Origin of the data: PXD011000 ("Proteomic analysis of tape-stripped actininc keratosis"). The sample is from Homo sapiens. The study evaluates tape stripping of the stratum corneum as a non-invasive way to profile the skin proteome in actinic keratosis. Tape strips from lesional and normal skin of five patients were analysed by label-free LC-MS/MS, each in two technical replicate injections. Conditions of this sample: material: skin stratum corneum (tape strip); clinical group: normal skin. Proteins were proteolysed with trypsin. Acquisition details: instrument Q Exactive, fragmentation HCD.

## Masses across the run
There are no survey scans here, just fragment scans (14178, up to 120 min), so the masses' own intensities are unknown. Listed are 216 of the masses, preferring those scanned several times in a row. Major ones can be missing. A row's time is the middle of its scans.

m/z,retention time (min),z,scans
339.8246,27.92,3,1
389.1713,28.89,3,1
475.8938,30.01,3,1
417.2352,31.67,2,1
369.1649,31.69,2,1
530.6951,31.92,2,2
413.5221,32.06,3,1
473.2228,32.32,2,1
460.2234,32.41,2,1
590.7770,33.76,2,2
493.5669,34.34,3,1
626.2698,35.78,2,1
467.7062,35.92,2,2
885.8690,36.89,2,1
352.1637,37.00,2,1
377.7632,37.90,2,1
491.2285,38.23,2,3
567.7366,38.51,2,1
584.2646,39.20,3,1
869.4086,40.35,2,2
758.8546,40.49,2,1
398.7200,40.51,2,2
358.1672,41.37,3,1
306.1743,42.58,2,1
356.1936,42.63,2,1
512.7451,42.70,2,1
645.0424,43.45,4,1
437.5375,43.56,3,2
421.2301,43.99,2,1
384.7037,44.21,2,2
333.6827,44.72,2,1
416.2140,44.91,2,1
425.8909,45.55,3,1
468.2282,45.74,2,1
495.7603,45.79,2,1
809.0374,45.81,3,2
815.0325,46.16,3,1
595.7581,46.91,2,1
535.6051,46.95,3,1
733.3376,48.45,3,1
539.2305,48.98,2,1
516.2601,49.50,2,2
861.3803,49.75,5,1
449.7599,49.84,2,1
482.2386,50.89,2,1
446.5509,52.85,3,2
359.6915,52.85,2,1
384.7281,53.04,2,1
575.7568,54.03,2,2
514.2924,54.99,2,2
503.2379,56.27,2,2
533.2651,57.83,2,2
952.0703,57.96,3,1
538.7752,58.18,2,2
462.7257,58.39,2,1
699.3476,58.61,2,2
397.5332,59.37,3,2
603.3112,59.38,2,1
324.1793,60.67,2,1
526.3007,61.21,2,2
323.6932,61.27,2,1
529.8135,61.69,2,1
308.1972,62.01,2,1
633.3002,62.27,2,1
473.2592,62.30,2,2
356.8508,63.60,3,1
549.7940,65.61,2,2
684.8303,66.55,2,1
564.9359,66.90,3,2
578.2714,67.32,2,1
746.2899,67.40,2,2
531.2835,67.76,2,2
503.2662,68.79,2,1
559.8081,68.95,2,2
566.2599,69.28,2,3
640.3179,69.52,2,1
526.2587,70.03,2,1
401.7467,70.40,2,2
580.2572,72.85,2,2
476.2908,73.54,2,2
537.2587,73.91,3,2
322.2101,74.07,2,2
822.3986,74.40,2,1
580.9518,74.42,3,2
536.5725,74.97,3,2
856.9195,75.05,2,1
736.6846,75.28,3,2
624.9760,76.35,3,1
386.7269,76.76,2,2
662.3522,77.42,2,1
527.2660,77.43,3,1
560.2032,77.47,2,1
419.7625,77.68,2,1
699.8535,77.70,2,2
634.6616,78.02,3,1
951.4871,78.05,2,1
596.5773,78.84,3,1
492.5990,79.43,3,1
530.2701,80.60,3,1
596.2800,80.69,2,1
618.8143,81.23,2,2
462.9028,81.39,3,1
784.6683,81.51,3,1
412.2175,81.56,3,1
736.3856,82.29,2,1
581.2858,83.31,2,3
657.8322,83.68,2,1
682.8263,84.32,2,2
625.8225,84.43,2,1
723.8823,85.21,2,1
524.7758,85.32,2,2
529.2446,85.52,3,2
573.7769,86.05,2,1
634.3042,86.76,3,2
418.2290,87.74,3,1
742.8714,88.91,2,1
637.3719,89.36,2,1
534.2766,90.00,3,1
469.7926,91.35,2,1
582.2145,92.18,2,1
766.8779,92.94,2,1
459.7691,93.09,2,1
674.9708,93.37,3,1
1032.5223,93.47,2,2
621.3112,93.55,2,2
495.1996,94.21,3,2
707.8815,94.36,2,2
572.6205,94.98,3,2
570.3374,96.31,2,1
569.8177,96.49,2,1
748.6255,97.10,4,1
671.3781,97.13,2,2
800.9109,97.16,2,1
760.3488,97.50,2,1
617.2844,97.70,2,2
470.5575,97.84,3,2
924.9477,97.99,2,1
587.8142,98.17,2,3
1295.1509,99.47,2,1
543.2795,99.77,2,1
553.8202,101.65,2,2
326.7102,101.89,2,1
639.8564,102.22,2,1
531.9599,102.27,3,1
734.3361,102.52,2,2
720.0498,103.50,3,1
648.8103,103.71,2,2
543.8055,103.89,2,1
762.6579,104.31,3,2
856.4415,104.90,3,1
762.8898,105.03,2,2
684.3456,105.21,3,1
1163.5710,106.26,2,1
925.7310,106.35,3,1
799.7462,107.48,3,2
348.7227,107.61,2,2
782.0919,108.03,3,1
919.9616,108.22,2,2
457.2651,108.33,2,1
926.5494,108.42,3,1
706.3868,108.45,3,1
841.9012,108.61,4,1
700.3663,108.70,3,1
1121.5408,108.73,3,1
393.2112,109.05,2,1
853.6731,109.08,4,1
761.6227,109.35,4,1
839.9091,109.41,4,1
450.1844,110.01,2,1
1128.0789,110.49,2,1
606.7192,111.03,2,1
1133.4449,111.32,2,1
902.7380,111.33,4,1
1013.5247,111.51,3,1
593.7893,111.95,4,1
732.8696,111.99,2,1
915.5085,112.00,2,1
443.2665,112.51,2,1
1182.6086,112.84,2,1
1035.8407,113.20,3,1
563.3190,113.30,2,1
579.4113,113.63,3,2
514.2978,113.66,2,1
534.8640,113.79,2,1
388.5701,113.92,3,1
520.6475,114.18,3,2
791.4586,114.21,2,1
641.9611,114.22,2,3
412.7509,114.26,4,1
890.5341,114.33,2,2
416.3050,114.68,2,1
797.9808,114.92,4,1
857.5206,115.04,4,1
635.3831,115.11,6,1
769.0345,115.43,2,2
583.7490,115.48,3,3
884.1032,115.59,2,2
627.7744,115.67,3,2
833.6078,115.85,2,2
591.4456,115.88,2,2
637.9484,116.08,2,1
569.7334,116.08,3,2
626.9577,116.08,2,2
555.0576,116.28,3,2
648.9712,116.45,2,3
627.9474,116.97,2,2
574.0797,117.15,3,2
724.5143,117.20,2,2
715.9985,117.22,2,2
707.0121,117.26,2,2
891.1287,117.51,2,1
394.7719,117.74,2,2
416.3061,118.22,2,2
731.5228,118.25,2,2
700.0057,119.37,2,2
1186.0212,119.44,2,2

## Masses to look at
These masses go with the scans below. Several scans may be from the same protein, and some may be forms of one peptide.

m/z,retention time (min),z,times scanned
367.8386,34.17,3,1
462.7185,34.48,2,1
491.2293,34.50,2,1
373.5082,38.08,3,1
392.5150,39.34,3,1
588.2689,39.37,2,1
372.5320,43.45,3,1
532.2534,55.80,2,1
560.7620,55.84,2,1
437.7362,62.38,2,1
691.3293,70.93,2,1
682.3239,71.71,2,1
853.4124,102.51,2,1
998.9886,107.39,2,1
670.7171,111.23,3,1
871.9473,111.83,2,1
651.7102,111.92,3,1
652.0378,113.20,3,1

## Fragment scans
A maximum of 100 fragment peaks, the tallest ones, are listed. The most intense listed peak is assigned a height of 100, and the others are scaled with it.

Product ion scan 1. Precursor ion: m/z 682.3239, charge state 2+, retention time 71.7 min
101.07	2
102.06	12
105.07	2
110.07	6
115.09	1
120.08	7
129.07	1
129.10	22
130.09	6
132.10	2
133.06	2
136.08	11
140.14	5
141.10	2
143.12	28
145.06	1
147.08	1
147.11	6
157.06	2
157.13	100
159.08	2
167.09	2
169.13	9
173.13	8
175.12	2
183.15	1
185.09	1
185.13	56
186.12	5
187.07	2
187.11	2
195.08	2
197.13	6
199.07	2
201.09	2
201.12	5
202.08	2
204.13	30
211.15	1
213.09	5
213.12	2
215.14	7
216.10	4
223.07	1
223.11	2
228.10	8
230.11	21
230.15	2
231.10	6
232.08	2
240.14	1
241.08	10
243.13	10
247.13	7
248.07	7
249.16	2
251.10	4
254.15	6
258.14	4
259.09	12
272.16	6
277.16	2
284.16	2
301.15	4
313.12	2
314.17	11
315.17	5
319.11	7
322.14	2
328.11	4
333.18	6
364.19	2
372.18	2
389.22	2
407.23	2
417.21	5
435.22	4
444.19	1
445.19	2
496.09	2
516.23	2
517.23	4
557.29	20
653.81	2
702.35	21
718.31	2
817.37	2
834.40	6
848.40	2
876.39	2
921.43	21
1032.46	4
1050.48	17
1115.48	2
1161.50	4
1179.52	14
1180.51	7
What each peak is: 147.11 y1+ | 204.13 y2+ | 333.18 y3+ | 557.29 y5+ | 834.40 y7+ | 921.43 y8+ | 1050.48 y9+ | 1179.52 y10+ | 185.13 b2+ | 314.17 b3+ | 129.10 y1-H2O+ | 130.09 y1-NH3+ | 186.12 y2-H2O+ | 187.11 y2-NH3+ | 315.17 y3-H2O+ | 702.35 y6-H2O+ | 1032.46 y9-H2O+ | 517.23 y9-NH3++ | 1161.50 y10-H2O+ | 157.13 a2+ | 159.08 internal EG-CO | 187.07 internal EG | 202.08 internal SN | 215.14 internal LE-CO | 231.10 internal EE-CO | 241.08 internal EE-H2O | 243.13 internal LE | 259.09 internal EE | 102.06 E immonium | 136.08 Y immonium
Candidate sequences: {"ALEESNYE(-h2o)LEGK": "85%"}
Protein: Keratin, type I cytoskeletal 10 (KRT10, P13645) (or a close relative)

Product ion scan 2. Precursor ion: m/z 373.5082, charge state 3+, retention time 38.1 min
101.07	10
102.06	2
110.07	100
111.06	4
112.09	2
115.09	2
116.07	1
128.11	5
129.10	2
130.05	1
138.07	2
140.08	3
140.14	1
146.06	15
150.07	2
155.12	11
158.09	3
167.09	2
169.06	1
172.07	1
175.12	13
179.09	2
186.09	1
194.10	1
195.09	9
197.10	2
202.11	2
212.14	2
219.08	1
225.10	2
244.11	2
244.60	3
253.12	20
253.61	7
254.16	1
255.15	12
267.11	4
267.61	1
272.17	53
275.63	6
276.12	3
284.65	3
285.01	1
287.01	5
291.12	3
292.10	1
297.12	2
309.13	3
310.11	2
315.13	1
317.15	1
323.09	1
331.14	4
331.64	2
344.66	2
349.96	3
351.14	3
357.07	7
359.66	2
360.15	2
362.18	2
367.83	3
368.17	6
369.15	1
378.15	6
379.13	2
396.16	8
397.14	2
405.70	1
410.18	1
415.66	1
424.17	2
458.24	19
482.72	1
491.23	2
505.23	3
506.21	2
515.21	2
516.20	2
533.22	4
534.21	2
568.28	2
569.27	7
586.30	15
What each peak is: 175.12 y1+ | 272.17 y2+ | 458.24 y4+ | 586.30 y5+ | 362.18 y6++ | 405.70 y7++ | 491.23 y9++ | 195.09 b2+ | 309.13 b3+ | 396.16 b4+ | 533.22 b5+ | 267.11 b5++ | 331.14 b6++ | 359.66 b7++ | 424.17 b8++ | 158.09 y1-NH3+ | 254.16 y2-H2O+ | 255.15 y2-NH3+ | 568.28 y5-H2O+ | 569.27 y5-NH3+ | 284.65 y5-H2O++ | 482.72 y9-NH3++ | 291.12 b3-H2O+ | 378.15 b4-H2O+ | 379.13 b4-NH3+ | 515.21 b5-H2O+ | 516.20 b5-NH3+ | 351.14 b7-NH3++ | 415.66 b8-NH3++ | 167.09 a2+ | 368.17 a4+ | 505.23 a5+ | 367.83 parent-NH3+++ | 172.07 internal GN | 186.09 internal QG | 197.10 internal SH-CO | 225.10 internal SH | 297.12 internal QGE-H2O | 315.13 internal QGE | 410.18 internal SHQG | 101.07 Q immonium | 102.06 E immonium | 110.07 H immonium | 112.09 R-NH3 immonium
Candidate sequences: {"HGNSHQGEPR": "99%"}
Protein: Keratin, type I cytoskeletal 10 (KRT10, P13645) (or a close relative)

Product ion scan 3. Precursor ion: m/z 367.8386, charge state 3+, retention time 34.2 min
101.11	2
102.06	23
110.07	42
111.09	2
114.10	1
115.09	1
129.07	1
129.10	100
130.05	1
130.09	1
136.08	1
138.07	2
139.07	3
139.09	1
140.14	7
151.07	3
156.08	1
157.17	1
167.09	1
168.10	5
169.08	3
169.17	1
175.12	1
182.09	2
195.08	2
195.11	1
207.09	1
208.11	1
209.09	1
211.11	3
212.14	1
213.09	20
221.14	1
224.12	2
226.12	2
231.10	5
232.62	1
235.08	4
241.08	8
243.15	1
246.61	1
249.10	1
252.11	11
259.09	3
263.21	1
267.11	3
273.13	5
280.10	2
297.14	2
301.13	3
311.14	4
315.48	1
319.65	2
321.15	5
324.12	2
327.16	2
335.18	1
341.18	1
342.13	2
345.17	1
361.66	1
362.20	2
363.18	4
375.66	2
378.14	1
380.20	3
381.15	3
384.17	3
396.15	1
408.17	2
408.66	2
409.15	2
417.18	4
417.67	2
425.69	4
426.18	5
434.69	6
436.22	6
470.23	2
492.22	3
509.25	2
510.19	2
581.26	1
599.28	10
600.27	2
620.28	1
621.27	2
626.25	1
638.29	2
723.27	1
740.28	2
What each peak is: 232.62 y3++ | 297.14 y4++ | 361.66 y5++ | 243.15 b2+ | 380.20 b3+ | 509.25 b4+ | 638.29 b5+ | 319.65 b5++ | 384.17 b6++ | 129.10 y1-H2O+ | 130.09 y1-NH3+ | 226.12 b2-NH3+ | 362.20 b3-H2O+ | 363.18 b3-NH3+ | 182.09 b3-NH3++ | 492.22 b4-NH3+ | 246.61 b4-NH3++ | 620.28 b5-H2O+ | 621.27 b5-NH3+ | 311.14 b5-NH3++ | 375.66 b6-NH3++ | 101.11 a1+ | 378.14 internal HEE-H2O | 381.15 internal NHE | 396.15 internal HEE | 102.06 E immonium | 110.07 H immonium
Candidate sequences: {"KNHEEEM(cam)K": "60%"}
Protein: Keratin, type I cytoskeletal 10 (KRT10, P13645) (or a close relative), if the peptide is right

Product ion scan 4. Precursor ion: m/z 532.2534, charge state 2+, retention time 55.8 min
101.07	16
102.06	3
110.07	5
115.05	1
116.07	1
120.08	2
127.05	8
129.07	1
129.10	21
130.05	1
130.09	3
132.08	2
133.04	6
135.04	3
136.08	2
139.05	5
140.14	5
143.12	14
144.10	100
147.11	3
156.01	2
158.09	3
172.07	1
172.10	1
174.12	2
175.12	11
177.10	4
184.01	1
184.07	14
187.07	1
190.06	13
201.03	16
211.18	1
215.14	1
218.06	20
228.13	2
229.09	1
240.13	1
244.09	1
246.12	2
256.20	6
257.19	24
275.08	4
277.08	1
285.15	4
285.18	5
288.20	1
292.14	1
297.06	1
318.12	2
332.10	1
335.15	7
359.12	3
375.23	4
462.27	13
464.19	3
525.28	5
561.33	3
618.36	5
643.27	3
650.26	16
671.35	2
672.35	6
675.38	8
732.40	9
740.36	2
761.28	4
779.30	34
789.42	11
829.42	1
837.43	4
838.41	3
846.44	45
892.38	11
What each peak is: 175.12 y1+ | 288.20 y2+ | 375.23 y3+ | 462.27 y4+ | 561.33 y5+ | 618.36 y6+ | 675.38 y7+ | 732.40 y8+ | 789.42 y9+ | 846.44 y10+ | 218.06 b2+ | 275.08 b3+ | 332.10 b4+ | 158.09 y1-NH3+ | 829.42 y10-NH3+ | 190.06 a2+ | 172.07 internal GGG | 229.09 internal GGGG | 133.04 C(cam) immonium
Candidate sequences: {"GC(cam)GGGGGVSSLR": "99%"}
Protein: Keratin, type I cytoskeletal 10 (KRT10, P13645) (or a close relative)

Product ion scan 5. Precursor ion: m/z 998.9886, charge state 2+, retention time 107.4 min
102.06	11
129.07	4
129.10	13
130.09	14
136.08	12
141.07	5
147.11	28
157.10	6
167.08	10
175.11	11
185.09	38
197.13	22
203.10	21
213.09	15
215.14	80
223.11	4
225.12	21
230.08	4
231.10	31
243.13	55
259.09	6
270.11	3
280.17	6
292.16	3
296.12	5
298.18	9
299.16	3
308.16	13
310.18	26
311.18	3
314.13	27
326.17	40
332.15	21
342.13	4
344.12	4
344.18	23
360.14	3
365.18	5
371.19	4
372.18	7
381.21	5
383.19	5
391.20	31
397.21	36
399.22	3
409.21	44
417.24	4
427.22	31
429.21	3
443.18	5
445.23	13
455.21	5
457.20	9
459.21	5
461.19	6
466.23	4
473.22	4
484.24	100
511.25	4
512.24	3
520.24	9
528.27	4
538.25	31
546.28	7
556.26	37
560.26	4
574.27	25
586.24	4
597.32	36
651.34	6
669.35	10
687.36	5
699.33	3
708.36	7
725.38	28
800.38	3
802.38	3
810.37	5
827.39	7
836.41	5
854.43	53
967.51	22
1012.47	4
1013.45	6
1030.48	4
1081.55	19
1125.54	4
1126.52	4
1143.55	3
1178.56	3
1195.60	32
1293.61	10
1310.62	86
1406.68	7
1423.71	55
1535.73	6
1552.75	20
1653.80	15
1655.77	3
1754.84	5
What each peak is: 147.11 y1+ | 310.18 y2+ | 397.21 y3+ | 484.24 y4+ | 597.32 y5+ | 725.38 y6+ | 854.43 y7+ | 967.51 y8+ | 1081.55 y9+ | 1195.60 y10+ | 1310.62 y11+ | 1423.71 y12+ | 1552.75 y13+ | 1653.80 y14+ | 1754.84 y15+ | 243.13 b2+ | 344.18 b3+ | 445.23 b4+ | 574.27 b5+ | 802.38 b7+ | 1030.48 b9+ | 1143.55 b10+ | 129.10 y1-H2O+ | 130.09 y1-NH3+ | 292.16 y2-H2O+ | 466.23 y4-H2O+ | 708.36 y6-NH3+ | 836.41 y7-H2O+ | 1178.56 y10-NH3+ | 1293.61 y11-NH3+ | 1406.68 y12-NH3+ | 1535.73 y13-NH3+ | 225.12 b2-H2O+ | 326.17 b3-H2O+ | 427.22 b4-H2O+ | 556.26 b5-H2O+ | 669.35 b6-H2O+ | 1012.47 b9-H2O+ | 1013.45 b9-NH3+ | 1125.54 b10-H2O+ | 1126.52 b10-NH3+ | 102.06 a1+ | 215.14 a2+ | 417.24 a4+ | 546.28 a5+ | 175.11 internal TT-CO | 185.09 internal TT-H2O | 203.10 internal TT | 213.09 internal TE-H2O | 230.08 internal DN | 231.10 internal TE | 314.13 internal TTE-H2O | 332.15 internal TTE | 344.12 internal DNN | 371.19 internal IEQ | 457.20 internal IDNN | 459.21 internal TEID | 136.08 Y immonium
Candidate sequences: {"ELTTEIDNNIEQISSYK": "99%"}
Protein: Keratin, type I cytoskeletal 10 (KRT10, P13645) (or a close relative)

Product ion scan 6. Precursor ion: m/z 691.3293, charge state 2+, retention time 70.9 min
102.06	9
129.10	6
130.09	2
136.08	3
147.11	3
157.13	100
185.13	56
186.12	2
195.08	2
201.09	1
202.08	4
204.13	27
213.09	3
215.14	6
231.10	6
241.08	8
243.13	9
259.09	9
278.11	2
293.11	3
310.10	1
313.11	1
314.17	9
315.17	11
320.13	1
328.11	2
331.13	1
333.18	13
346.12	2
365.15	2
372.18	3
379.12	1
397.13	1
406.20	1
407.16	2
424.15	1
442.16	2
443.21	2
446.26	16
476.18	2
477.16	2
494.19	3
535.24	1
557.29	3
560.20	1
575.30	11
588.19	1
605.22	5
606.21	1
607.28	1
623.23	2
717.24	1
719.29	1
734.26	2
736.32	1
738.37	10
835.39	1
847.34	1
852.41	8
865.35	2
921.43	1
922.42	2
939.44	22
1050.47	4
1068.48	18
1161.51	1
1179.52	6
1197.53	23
Relative to scan 1, the neutral mass is about 18.01 Da heavier. Shared peaks include scan 1's b2+, b3+, y1+, y2+ and y3+. Shifted by that mass: scan 1's y5+ to 575.30, y7+ to 852.41, y8+ to 939.44, y9+ to 1068.48, y10+ to 1197.53.
What each peak is: 147.11 y1+ | 204.13 y2+ | 333.18 y3+ | 446.26 y4+ | 575.30 y5+ | 738.37 y6+ | 852.41 y7+ | 939.44 y8+ | 1068.48 y9+ | 1197.53 y10+ | 185.13 b2+ | 314.17 b3+ | 443.21 b4+ | 129.10 y1-H2O+ | 130.09 y1-NH3+ | 186.12 y2-H2O+ | 315.17 y3-H2O+ | 557.29 y5-H2O+ | 835.39 y7-NH3+ | 921.43 y8-H2O+ | 922.42 y8-NH3+ | 1050.47 y9-H2O+ | 1179.52 y10-H2O+ | 157.13 a2+ | 202.08 internal SN | 215.14 internal LE-CO | 231.10 internal EE-CO | 241.08 internal EE-H2O | 243.13 internal LE | 259.09 internal EE | 278.11 internal NY | 293.11 internal YE | 313.11 internal ESN-H2O | 328.11 internal EES-H2O | 331.13 internal ESN | 346.12 internal EES | 365.15 internal SNY | 372.18 internal LEE | 406.20 internal YEL | 407.16 internal NYE | 494.19 internal ESNY | 535.24 internal YELE | 102.06 E immonium | 136.08 Y immonium
Candidate sequences: {"ALEESNYELEGK": "99%"}
Protein: Keratin, type I cytoskeletal 10 (KRT10, P13645) (or a close relative)

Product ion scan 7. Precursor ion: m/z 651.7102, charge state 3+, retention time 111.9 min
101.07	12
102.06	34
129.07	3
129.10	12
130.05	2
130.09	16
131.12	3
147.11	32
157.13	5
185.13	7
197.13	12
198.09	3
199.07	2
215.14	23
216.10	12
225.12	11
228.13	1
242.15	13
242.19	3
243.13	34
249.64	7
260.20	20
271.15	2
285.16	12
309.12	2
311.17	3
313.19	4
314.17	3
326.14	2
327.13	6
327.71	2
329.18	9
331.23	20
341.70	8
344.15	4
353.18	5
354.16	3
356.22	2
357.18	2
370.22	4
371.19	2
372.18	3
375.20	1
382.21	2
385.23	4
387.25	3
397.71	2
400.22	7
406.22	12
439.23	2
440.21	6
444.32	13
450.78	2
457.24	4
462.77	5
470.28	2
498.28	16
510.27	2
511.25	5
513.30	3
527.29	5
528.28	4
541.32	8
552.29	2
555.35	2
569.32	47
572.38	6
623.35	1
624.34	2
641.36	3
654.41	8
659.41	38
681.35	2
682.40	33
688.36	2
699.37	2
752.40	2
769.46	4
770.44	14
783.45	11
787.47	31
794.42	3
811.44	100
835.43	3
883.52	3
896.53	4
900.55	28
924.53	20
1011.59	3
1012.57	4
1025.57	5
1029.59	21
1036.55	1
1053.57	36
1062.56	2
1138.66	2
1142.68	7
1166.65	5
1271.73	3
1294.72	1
What each peak is: 147.11 y1+ | 260.20 y2+ | 331.23 y3+ | 444.32 y4+ | 572.38 y5+ | 659.41 y6+ | 787.47 y7+ | 900.55 y8+ | 450.78 y8++ | 1029.59 y9+ | 1142.68 y10+ | 1271.73 y11+ | 271.15 b2+ | 370.22 b3+ | 498.28 b4+ | 249.64 b4++ | 569.32 b5+ | 285.16 b5++ | 682.40 b6+ | 341.70 b6++ | 811.44 b7+ | 406.22 b7++ | 924.53 b8+ | 462.77 b8++ | 1053.57 b9+ | 527.29 b9++ | 1166.65 b10+ | 1294.72 b11+ | 129.10 y1-H2O+ | 130.09 y1-NH3+ | 242.19 y2-H2O+ | 555.35 y5-NH3+ | 769.46 y7-H2O+ | 770.44 y7-NH3+ | 385.23 y7-H2O++ | 883.52 y8-NH3+ | 1011.59 y9-H2O+ | 1012.57 y9-NH3+ | 783.45 y14-H2O++ | 552.29 b5-NH3+ | 794.42 b7-NH3+ | 397.71 b7-NH3++ | 470.28 a4+ | 541.32 a5+ | 654.41 a6+ | 896.53 a8+ | 1025.57 a9+ | 1138.66 a10+ | 157.13 internal AL-CO | 185.13 internal AL | 198.09 internal QS-H2O | 215.14 internal LE-CO | 216.10 internal QS | 225.12 internal LE-H2O | 228.13 internal VQ | 242.15 internal LQ | 243.13 internal LE | 311.17 internal LQS-H2O | 313.19 internal QAL | 314.17 internal ALE | 326.14 internal QSQ-H2O | 329.18 internal LQS | 344.15 internal QSQ | 354.16 internal EIE-H2O | 356.22 internal LEI | 372.18 internal EIE | 400.22 internal SQLA | 457.24 internal LQSQ | 101.07 Q immonium | 102.06 E immonium
Candidate sequences: {"RNVQALEIELQSQLALK": "99%"}
Protein: Keratin, type I cytoskeletal 10 (KRT10, P13645) (or a close relative)

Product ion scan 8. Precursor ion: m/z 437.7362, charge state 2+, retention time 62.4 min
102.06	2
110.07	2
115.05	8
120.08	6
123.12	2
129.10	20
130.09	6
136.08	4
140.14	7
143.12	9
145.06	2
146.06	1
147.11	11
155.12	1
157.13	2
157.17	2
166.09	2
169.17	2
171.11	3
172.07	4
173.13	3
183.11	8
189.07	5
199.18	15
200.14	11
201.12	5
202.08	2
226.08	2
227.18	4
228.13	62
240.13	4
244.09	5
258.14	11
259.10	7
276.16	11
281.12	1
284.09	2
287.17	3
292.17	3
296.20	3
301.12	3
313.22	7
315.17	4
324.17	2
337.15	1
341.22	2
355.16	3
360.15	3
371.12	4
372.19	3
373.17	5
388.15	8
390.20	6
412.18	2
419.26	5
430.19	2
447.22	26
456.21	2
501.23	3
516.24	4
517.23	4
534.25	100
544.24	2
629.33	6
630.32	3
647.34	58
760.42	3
What each peak is: 147.11 y1+ | 276.16 y2+ | 390.20 y3+ | 447.22 y4+ | 534.25 y5+ | 647.34 y6+ | 324.17 y6++ | 760.42 y7+ | 115.05 b1+ | 228.13 b2+ | 341.22 b3+ | 129.10 y1-H2O+ | 130.09 y1-NH3+ | 258.14 y2-H2O+ | 372.19 y3-H2O+ | 373.17 y3-NH3+ | 430.19 y4-NH3+ | 516.24 y5-H2O+ | 517.23 y5-NH3+ | 629.33 y6-H2O+ | 630.32 y6-NH3+ | 315.17 y6-H2O++ | 200.14 a2+ | 313.22 a3+ | 145.06 internal SG | 172.07 internal GN | 173.13 internal LS-CO | 183.11 internal LS-H2O | 199.18 internal LL-CO | 201.12 internal LS | 226.08 internal NE-H2O | 227.18 internal LL | 244.09 internal NE | 259.10 internal SGN | 301.12 internal GNE | 388.15 internal SGNE | 102.06 E immonium
Candidate sequences: {"(cam)-GLLSGNEK": "85%"}
Protein: Keratin, type I cytoskeletal 10 (KRT10, P13645) (or a close relative)

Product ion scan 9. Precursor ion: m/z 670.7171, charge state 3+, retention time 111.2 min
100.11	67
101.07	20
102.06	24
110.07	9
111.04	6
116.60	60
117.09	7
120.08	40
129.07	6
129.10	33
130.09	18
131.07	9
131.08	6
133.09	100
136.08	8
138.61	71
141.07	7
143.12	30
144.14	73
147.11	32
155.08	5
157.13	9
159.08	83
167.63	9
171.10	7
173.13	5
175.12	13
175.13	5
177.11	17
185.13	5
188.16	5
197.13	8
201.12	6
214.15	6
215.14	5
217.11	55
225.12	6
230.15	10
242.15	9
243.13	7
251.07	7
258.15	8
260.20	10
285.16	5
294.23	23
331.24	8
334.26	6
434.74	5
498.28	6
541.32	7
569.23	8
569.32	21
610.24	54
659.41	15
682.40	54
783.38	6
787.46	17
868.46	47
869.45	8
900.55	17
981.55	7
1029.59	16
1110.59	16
Relative to scan 7, the neutral mass is about 57.02 Da heavier. Shared peaks include scan 7's b6+, y1+, y2+, y3+, y6+, y7+, y8+ and y9+. Shifted by that mass, divided by the ion's charge: scan 7's b7+ to 868.46, b7++ to 434.74, b8+ to 981.55, b9+ to 1110.59.
What each peak is: 147.11 y1+ | 260.20 y2+ | 331.24 y3+ | 659.41 y6+ | 787.46 y7+ | 900.55 y8+ | 1029.59 y9+ | 498.28 b4+ | 569.32 b5+ | 285.16 b5++ | 682.40 b6+ | 868.46 b7+ | 434.74 b7++ | 981.55 b8+ | 1110.59 b9+ | 129.10 y1-H2O+ | 130.09 y1-NH3+ | 541.32 a5+ | 101.07 Q immonium | 102.06 E immonium
Candidate sequences: {"RNVQALE(cam)IELQSQLALK": "90%"}
Protein: Keratin, type I cytoskeletal 10 (KRT10, P13645) (or a close relative)

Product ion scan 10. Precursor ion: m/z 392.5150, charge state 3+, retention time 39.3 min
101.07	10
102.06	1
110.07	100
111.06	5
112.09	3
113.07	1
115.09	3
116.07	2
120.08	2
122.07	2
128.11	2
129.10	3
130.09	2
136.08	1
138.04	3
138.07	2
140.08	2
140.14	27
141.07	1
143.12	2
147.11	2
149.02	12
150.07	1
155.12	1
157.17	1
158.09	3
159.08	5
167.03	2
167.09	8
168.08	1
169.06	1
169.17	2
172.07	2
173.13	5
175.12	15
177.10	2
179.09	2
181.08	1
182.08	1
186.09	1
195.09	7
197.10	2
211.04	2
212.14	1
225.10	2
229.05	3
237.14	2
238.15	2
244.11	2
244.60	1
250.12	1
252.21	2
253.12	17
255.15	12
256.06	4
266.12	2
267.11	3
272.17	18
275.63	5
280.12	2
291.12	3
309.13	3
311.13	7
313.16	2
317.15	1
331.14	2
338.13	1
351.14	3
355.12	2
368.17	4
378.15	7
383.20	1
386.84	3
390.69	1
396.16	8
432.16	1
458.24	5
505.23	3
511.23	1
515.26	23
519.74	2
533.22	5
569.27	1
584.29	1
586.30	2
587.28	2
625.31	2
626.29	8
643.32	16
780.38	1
Relative to scan 2, this peptide measures about 57.02 Da heavier. Shared peaks include scan 2's b2+, b3+, b4+, b5+, b5++, b6++, y1+ and y2+. Shifted by that mass, divided by the ion's charge: scan 2's y4+ to 515.26, y5+ to 643.32, y6++ to 390.69, y9++ to 519.74.
What each peak is: 175.12 y1+ | 272.17 y2+ | 458.24 y3+ | 515.26 y4+ | 643.32 y5+ | 780.38 y6+ | 390.69 y6++ | 519.74 y9++ | 195.09 b2+ | 309.13 b3+ | 396.16 b4+ | 533.22 b5+ | 267.11 b5++ | 331.14 b6++ | 158.09 y1-NH3+ | 255.15 y2-NH3+ | 625.31 y5-H2O+ | 626.29 y5-NH3+ | 313.16 y5-H2O++ | 511.23 y9-NH3++ | 291.12 b3-H2O+ | 378.15 b4-H2O+ | 351.14 b7-NH3++ | 167.09 a2+ | 368.17 a4+ | 505.23 a5+ | 386.84 parent-NH3+++ | 172.07 internal GN | 186.09 internal QG | 197.10 internal SH-CO | 225.10 internal SH | 266.12 internal HQ | 101.07 Q immonium | 110.07 H immonium | 112.09 R-NH3 immonium
Candidate sequences: {"HGNSHQGE(cam)PR": "90%"}
Protein: Keratin, type I cytoskeletal 10 (KRT10, P13645) (or a close relative)

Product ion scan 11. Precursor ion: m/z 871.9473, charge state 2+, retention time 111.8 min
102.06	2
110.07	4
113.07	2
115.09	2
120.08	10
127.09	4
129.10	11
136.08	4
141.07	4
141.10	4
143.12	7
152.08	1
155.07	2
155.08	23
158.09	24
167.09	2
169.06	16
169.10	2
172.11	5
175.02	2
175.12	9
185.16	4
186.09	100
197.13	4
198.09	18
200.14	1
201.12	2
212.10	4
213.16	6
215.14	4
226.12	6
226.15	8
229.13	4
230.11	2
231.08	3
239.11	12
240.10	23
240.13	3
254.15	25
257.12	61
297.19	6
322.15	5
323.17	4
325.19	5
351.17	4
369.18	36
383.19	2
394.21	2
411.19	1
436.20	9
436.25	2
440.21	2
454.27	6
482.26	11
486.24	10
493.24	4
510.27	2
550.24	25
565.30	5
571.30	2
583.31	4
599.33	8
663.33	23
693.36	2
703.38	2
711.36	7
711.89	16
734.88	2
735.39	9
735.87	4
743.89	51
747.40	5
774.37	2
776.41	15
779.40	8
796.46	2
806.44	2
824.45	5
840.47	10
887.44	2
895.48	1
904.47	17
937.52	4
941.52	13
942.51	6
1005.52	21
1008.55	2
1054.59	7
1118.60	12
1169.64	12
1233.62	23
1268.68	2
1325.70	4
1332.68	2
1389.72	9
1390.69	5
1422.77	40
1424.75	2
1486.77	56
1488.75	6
What each peak is: 175.12 y1+ | 322.15 y2+ | 436.20 y3+ | 550.24 y4+ | 663.33 y5+ | 776.41 y6+ | 904.47 y7+ | 1005.52 y8+ | 1118.60 y9+ | 1233.62 y10+ | 1332.68 y11+ | 1389.72 y12+ | 1486.77 y13+ | 743.89 y13++ | 779.40 y14++ | 186.09 b2+ | 257.12 b3+ | 411.19 b5+ | 510.27 b6+ | 486.24 y4-CH4SO+ | 599.33 y5-CH4SO+ | 840.47 y7-CH4SO+ | 887.44 y7-NH3+ | 941.52 y8-CH4SO+ | 1422.77 y13-CH4SO+ | 711.89 y13-CH4SO++ | 734.88 y13-H2O++ | 747.40 y14-CH4SO++ | 169.06 b2-NH3+ | 239.11 b3-H2O+ | 240.10 b3-NH3+ | 493.24 b6-NH3+ | 158.09 a2+ | 229.13 a3+ | 127.09 internal PG-CO | 141.10 internal AP-CO | 155.08 internal PG | 169.10 internal AP | 197.13 internal LT-H2O | 212.10 internal TQ-H2O | 215.14 internal LT | 226.12 internal APG | 230.11 internal TQ | 240.13 internal AAP | 254.15 internal PGV | 325.19 internal APGV | 369.18 internal PGVD | 482.26 internal PGVDL | 583.31 internal PGVDLT
Candidate sequences: {"NAAPGVDLTQLLNNM(ox)R": "99%"}
Protein: Keratin, type I cytoskeletal 10 (KRT10, P13645) (or a close relative)

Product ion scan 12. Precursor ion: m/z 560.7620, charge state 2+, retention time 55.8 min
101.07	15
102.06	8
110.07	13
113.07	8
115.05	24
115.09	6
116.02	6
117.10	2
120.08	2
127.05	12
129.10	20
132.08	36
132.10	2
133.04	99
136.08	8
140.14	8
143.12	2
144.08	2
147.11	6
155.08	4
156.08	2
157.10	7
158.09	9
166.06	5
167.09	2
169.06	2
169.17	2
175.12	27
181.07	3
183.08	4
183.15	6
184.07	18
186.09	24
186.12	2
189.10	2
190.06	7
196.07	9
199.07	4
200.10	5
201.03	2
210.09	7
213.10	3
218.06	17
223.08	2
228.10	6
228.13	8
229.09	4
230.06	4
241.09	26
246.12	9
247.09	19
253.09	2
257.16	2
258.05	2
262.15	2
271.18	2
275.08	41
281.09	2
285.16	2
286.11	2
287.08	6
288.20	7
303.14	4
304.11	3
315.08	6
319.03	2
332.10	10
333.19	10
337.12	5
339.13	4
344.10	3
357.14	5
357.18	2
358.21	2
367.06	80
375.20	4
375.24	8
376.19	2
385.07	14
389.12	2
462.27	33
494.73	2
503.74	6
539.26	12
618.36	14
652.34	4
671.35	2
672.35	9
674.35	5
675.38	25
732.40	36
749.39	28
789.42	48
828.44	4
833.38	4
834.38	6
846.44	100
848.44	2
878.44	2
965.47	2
Relative to scan 4, the neutral mass is about 57.02 Da heavier. The peaks in common include that scan's y1+, y2+, y4+, y6+, y7+, y8+, y9+ and y10+. Moved by the same mass: that scan's b2+ to 275.08 (b3+ here), b3+ to 332.10 (b4+ here), b4+ to 389.12 (b5+ here).
What each peak is: 175.12 y1+ | 288.20 y2+ | 462.27 y4+ | 618.36 y6+ | 675.38 y7+ | 732.40 y8+ | 789.42 y9+ | 846.44 y10+ | 503.74 y11++ | 115.05 b2+ | 275.08 b3+ | 332.10 b4+ | 389.12 b5+ | 158.09 y1-NH3+ | 271.18 y2-NH3+ | 358.21 y3-NH3+ | 828.44 y10-H2O+ | 494.73 y11-H2O++ | 247.09 a3+ | 304.11 a4+ | 229.09 internal GGGG | 133.04 C(cam) immonium
Candidate sequences: {"GGC(cam)GGGGGVSSLR": "99%"}
Protein: Keratin, type I cytoskeletal 10 (KRT10, P13645) (or a close relative)

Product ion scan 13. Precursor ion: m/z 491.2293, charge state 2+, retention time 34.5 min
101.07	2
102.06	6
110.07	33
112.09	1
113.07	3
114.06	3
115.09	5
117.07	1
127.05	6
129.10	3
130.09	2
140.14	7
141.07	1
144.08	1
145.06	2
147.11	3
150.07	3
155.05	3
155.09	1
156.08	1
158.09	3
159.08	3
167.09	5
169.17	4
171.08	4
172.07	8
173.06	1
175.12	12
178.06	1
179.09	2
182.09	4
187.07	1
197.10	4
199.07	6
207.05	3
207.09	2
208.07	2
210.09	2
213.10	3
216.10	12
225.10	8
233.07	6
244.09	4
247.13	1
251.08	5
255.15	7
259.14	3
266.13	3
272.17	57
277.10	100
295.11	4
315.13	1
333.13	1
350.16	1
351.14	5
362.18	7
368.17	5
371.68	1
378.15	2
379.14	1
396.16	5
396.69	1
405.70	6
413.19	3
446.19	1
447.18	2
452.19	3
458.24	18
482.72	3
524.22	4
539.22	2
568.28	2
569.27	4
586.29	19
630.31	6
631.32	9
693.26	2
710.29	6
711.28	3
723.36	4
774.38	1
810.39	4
Compared with scan 2, this peptide measures about 137.06 Da lighter. Shared peaks include scan 2's y1+, y2+, y4+, y5+, y6++ and y7++. Moved by the same mass: scan 2's b3+ to 172.07 (b2+ here), b5+ to 396.16 (b4+ here).
What each peak is: 175.12 y1+ | 272.17 y2+ | 458.24 y4+ | 586.29 y5+ | 723.36 y6+ | 362.18 y6++ | 810.39 y7+ | 405.70 y7++ | 172.07 b2+ | 396.16 b4+ | 524.22 b5+ | 710.29 b7+ | 158.09 y1-NH3+ | 255.15 y2-NH3+ | 568.28 y5-H2O+ | 569.27 y5-NH3+ | 396.69 y7-H2O++ | 155.05 b2-NH3+ | 378.15 b4-H2O+ | 379.14 b4-NH3+ | 693.26 b7-NH3+ | 144.08 a2+ | 368.17 a4+ | 482.72 parent-NH3++ | 159.08 internal GE-CO | 187.07 internal GE | 197.10 internal SH-CO | 207.09 internal SH-H2O | 225.10 internal SH | 266.13 internal HQ | 315.13 internal QGE | 452.19 internal HQGE | 101.07 Q immonium | 102.06 E immonium | 110.07 H immonium | 112.09 R-NH3 immonium
Candidate sequences: {"GNSHQGEPR": "99%"}
Protein: Keratin, type I cytoskeletal 10 (KRT10, P13645) (or a close relative)

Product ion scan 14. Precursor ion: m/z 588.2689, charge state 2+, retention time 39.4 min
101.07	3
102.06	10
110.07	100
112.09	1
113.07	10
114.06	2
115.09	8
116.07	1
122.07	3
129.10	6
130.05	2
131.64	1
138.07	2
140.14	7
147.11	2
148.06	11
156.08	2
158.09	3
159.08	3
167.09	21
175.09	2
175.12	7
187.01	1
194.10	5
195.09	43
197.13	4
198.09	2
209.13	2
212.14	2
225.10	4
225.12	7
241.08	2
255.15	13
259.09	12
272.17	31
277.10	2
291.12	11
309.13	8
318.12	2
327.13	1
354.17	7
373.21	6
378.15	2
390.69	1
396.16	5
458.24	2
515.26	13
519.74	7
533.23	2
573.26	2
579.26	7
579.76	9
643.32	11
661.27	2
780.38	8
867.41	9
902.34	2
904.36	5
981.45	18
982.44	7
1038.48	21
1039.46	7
Same neutral mass as scan 10, at another charge and at about the same time. The peaks in common include scan 10's y1+, y2+, y3+, y4+, y5+, y6+, y6++ and y9++.
What each peak is: 175.12 y1+ | 272.17 y2+ | 458.24 y3+ | 515.26 y4+ | 643.32 y5+ | 780.38 y6+ | 390.69 y6++ | 867.41 y7+ | 981.45 y8+ | 1038.48 y9+ | 519.74 y9++ | 195.09 b2+ | 309.13 b3+ | 396.16 b4+ | 533.23 b5+ | 661.27 b6+ | 904.36 b8+ | 158.09 y1-NH3+ | 255.15 y2-NH3+ | 291.12 b3-H2O+ | 378.15 b4-H2O+ | 167.09 a2+ | 579.26 parent-H2O++ | 579.76 parent-NH3++ | 225.10 internal SH | 101.07 Q immonium | 110.07 H immonium | 112.09 R-NH3 immonium
Candidate sequences: {"HGNSHQGE(cam)PR": "90%"}
Protein: Keratin, type I cytoskeletal 10 (KRT10, P13645) (or a close relative)

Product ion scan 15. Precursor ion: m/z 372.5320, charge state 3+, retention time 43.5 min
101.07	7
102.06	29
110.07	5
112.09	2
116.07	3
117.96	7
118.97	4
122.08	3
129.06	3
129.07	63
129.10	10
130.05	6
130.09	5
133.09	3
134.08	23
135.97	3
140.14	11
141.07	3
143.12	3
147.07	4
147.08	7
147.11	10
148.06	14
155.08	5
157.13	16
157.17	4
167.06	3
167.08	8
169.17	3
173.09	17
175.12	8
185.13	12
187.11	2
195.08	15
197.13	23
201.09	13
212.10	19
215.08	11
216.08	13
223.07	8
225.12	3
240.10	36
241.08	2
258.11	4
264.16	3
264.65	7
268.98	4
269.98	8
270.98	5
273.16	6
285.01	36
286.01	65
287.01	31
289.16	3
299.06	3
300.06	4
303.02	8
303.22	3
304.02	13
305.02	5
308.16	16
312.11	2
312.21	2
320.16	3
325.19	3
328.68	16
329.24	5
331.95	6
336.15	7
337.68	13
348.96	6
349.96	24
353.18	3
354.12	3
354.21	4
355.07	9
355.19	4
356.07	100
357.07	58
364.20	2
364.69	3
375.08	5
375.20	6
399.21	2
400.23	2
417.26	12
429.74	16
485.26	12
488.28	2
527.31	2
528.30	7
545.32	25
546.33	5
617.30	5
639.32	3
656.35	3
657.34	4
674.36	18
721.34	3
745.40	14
What each peak is: 147.11 y1+ | 303.22 y2+ | 417.26 y3+ | 545.32 y4+ | 273.16 y4++ | 674.36 y5+ | 337.68 y5++ | 745.40 y6+ | 429.74 y7++ | 258.11 b2+ | 129.10 y1-H2O+ | 130.09 y1-NH3+ | 400.23 y3-NH3+ | 527.31 y4-H2O+ | 528.30 y4-NH3+ | 264.65 y4-NH3++ | 656.35 y5-H2O+ | 657.34 y5-NH3+ | 328.68 y5-H2O++ | 364.20 y6-H2O++ | 364.69 y6-NH3++ | 485.26 y8-NH3++ | 240.10 b2-H2O+ | 241.08 b2-NH3+ | 353.18 b3-H2O+ | 102.06 a1+ | 399.21 internal QNR | 101.07 Q immonium | 112.09 R-NH3 immonium
Candidate sequences: {"EQLAEQNRK": "99%"}
Protein: Keratin, type I cytoskeletal 10 (KRT10, P13645) (or a close relative)

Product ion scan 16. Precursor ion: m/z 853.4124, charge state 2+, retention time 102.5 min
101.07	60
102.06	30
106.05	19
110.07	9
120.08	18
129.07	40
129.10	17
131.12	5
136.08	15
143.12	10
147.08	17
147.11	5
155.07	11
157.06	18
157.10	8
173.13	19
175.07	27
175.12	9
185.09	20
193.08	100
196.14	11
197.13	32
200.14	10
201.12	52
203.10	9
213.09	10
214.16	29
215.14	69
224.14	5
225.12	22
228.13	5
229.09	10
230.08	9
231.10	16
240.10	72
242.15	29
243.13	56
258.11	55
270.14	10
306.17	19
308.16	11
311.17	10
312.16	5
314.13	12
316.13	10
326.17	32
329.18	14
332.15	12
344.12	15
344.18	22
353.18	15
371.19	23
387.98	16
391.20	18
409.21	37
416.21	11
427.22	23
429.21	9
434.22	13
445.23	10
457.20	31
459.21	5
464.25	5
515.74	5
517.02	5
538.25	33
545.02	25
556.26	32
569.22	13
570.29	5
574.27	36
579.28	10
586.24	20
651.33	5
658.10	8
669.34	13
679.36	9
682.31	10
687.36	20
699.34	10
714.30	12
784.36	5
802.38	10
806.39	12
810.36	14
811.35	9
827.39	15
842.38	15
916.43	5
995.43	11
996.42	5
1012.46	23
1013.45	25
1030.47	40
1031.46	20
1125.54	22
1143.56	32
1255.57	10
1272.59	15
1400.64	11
Against scan 5, this peptide measures about 291.15 Da lighter. The peaks in common include that scan's b2+, b3+, b4+, b5+, b7+, b9+ and b10+. Moved by the same mass: that scan's y4+ to 193.08 (y2+ here), y5+ to 306.17 (y3+ here), y6+ to 434.22 (y4+ here).
What each peak is: 106.05 y1+ | 193.08 y2+ | 306.17 y3+ | 434.22 y4+ | 243.13 b2+ | 344.18 b3+ | 445.23 b4+ | 574.27 b5+ | 687.36 b6+ | 802.38 b7+ | 916.43 b8+ | 1030.47 b9+ | 1143.56 b10+ | 1272.59 b11+ | 1400.64 b12+ | 175.07 y2-H2O+ | 416.21 y4-H2O+ | 225.12 b2-H2O+ | 326.17 b3-H2O+ | 427.22 b4-H2O+ | 556.26 b5-H2O+ | 669.34 b6-H2O+ | 784.36 b7-H2O+ | 1012.46 b9-H2O+ | 1013.45 b9-NH3+ | 1125.54 b10-H2O+ | 1255.57 b11-NH3+ | 102.06 a1+ | 215.14 a2+ | 311.17 internal QIS-H2O | 314.13 internal TTE-H2O | 329.18 internal QIS | 332.15 internal TTE | 344.12 internal DNN | 353.18 internal IEQ-H2O | 371.19 internal IEQ | 457.20 internal IDNN | 459.21 internal TEID | 101.07 Q immonium
Candidate sequences: {"ELTTEIDNNIEQISS": "99%"}
Protein: Keratin, type I cytoskeletal 10 (KRT10, P13645) (or a close relative)

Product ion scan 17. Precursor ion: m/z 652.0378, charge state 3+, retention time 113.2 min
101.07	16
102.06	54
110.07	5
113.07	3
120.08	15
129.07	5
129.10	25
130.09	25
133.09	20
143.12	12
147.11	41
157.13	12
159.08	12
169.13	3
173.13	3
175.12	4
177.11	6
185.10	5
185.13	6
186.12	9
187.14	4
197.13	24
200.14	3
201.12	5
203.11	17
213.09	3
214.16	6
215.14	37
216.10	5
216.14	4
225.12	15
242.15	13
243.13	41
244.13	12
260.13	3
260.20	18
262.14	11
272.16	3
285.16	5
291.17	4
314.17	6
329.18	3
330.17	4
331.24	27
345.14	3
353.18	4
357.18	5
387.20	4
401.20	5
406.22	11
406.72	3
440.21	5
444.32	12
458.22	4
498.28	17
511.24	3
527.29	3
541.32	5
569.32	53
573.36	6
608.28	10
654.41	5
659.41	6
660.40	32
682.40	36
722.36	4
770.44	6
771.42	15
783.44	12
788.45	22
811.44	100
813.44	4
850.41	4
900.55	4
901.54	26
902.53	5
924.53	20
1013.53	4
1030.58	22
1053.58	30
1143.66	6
Relative to scan 7, the neutral mass is about 0.98 Da heavier. Shared peaks include that scan's b7++, b8+, b9+, b9++, y1+, y2+, y3+ and y4+. Moved by the same mass: that scan's y5+ to 573.36, y6+ to 660.40, y7+ to 788.45, y8+ to 901.54, y9+ to 1030.58.
What each peak is: 147.11 y1+ | 260.20 y2+ | 331.24 y3+ | 444.32 y4+ | 573.36 y5+ | 660.40 y6+ | 788.45 y7+ | 901.54 y8+ | 1030.58 y9+ | 1143.66 y10+ | 498.28 b4+ | 569.32 b5+ | 285.16 b5++ | 682.40 b6+ | 811.44 b7+ | 406.22 b7++ | 924.53 b8+ | 1053.58 b9+ | 527.29 b9++ | 129.10 y1-H2O+ | 130.09 y1-NH3+ | 770.44 y7-H2O+ | 771.42 y7-NH3+ | 541.32 a5+ | 783.44 a7+ | 157.13 internal AL-CO | 185.13 internal AL | 214.16 internal LQ-CO | 215.14 internal LE-CO | 216.10 internal QS | 225.12 internal LE-H2O | 242.15 internal LQ | 243.13 internal LE | 314.17 internal ALE | 329.18 internal LQS | 330.17 internal SQ(deam)L | 345.14 internal QSQ(deam) | 401.20 internal SQ(deam)LA | 458.22 internal ELQS | 101.07 Q immonium | 102.06 E immonium
Candidate sequences: {"RNVQALEIELQSQ(deam)LALK": "98%"}
Protein: Keratin, type I cytoskeletal 10 (KRT10, P13645) (or a close relative)

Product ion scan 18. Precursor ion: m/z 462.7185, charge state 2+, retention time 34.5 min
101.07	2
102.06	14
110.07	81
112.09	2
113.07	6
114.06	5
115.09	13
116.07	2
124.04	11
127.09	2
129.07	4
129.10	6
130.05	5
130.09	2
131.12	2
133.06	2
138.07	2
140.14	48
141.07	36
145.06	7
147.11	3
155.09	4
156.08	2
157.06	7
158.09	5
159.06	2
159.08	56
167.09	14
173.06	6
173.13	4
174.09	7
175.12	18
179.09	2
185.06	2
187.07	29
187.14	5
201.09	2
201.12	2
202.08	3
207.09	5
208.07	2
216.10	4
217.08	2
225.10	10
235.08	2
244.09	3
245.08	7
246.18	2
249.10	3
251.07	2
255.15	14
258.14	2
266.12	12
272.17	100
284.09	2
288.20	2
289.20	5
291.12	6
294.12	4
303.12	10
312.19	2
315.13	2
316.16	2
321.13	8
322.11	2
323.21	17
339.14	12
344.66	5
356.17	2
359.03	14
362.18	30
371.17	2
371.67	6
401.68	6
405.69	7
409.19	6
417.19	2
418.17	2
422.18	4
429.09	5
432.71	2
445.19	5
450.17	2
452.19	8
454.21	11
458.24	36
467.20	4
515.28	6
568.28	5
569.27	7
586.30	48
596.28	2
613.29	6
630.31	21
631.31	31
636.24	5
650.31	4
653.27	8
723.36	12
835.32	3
Against scan 13, the neutral mass is about 57.02 Da lighter. Recurring here: that scan's y1+, y2+, y4+, y5+, y6+, y6++ and y7++. Moved by the same mass: that scan's b4+ to 339.14 (b3+ here), b5+ to 467.20 (b4+ here), b7+ to 653.27 (b6+ here).
What each peak is: 175.12 y1+ | 272.17 y2+ | 458.24 y4+ | 586.30 y5+ | 723.36 y6+ | 362.18 y6++ | 405.69 y7++ | 202.08 b2+ | 339.14 b3+ | 467.20 b4+ | 653.27 b6+ | 158.09 y1-NH3+ | 255.15 y2-NH3+ | 568.28 y5-H2O+ | 569.27 y5-NH3+ | 185.06 b2-NH3+ | 321.13 b3-H2O+ | 322.11 b3-NH3+ | 450.17 b4-NH3+ | 225.10 b4-H2O++ | 636.24 b6-NH3+ | 174.09 a2+ | 454.21 parent-NH3++ | 159.08 internal GE-CO | 187.07 internal GE | 266.12 internal HQ | 315.13 internal QGE | 452.19 internal HQGE | 101.07 Q immonium | 102.06 E immonium | 110.07 H immonium | 112.09 R-NH3 immonium
Candidate sequences: {"NSHQGEPR": "99%"}
Protein: Keratin, type I cytoskeletal 10 (KRT10, P13645) (or a close relative)

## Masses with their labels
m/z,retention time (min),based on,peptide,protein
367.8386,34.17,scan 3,KNHEEEM(cam)K (uncertain),"KRT10 (or a close relative), if the peptide is right"
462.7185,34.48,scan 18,NSHQGEPR,KRT10 (or a close relative)
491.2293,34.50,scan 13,GNSHQGEPR,KRT10 (or a close relative)
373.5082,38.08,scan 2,HGNSHQGEPR,KRT10 (or a close relative)
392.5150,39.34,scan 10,HGNSHQGE(cam)PR,KRT10 (or a close relative)
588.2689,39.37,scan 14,HGNSHQGE(cam)PR,KRT10 (or a close relative)
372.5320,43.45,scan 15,EQLAEQNRK,KRT10 (or a close relative)
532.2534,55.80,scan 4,GC(cam)GGGGGVSSLR,KRT10 (or a close relative)
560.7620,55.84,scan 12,GGC(cam)GGGGGVSSLR,KRT10 (or a close relative)
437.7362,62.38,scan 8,(cam)-GLLSGNEK,KRT10 (or a close relative)
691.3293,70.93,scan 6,ALEESNYELEGK,KRT10 (or a close relative)
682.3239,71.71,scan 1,ALEESNYE(-h2o)LEGK,KRT10 (or a close relative)
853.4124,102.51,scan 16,ELTTEIDNNIEQISS,KRT10 (or a close relative)
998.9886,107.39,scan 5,ELTTEIDNNIEQISSYK,KRT10 (or a close relative)
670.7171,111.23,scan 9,RNVQALE(cam)IELQSQLALK,KRT10 (or a close relative)
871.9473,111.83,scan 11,NAAPGVDLTQLLNNM(ox)R,KRT10 (or a close relative)
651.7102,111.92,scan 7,RNVQALEIELQSQLALK,KRT10 (or a close relative)
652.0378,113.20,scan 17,RNVQALEIELQSQ(deam)LALK,KRT10 (or a close relative)

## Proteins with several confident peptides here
- Scans 1, 2, 4, 5, 6, 7, 8, 9, 10, 11, 12, 13, 14, 15, 16, 17 and 18: 12 peptides of Keratin, type I cytoskeletal 10 (KRT10, P13645). These scans cover residues 23-35, 140-147, 166-177, 185-194, 307-322, 326-334, 346-362 and 370-386 of its 584 residues. 1 of the peptides could also come from a close relative. Scan 3 may belong here too.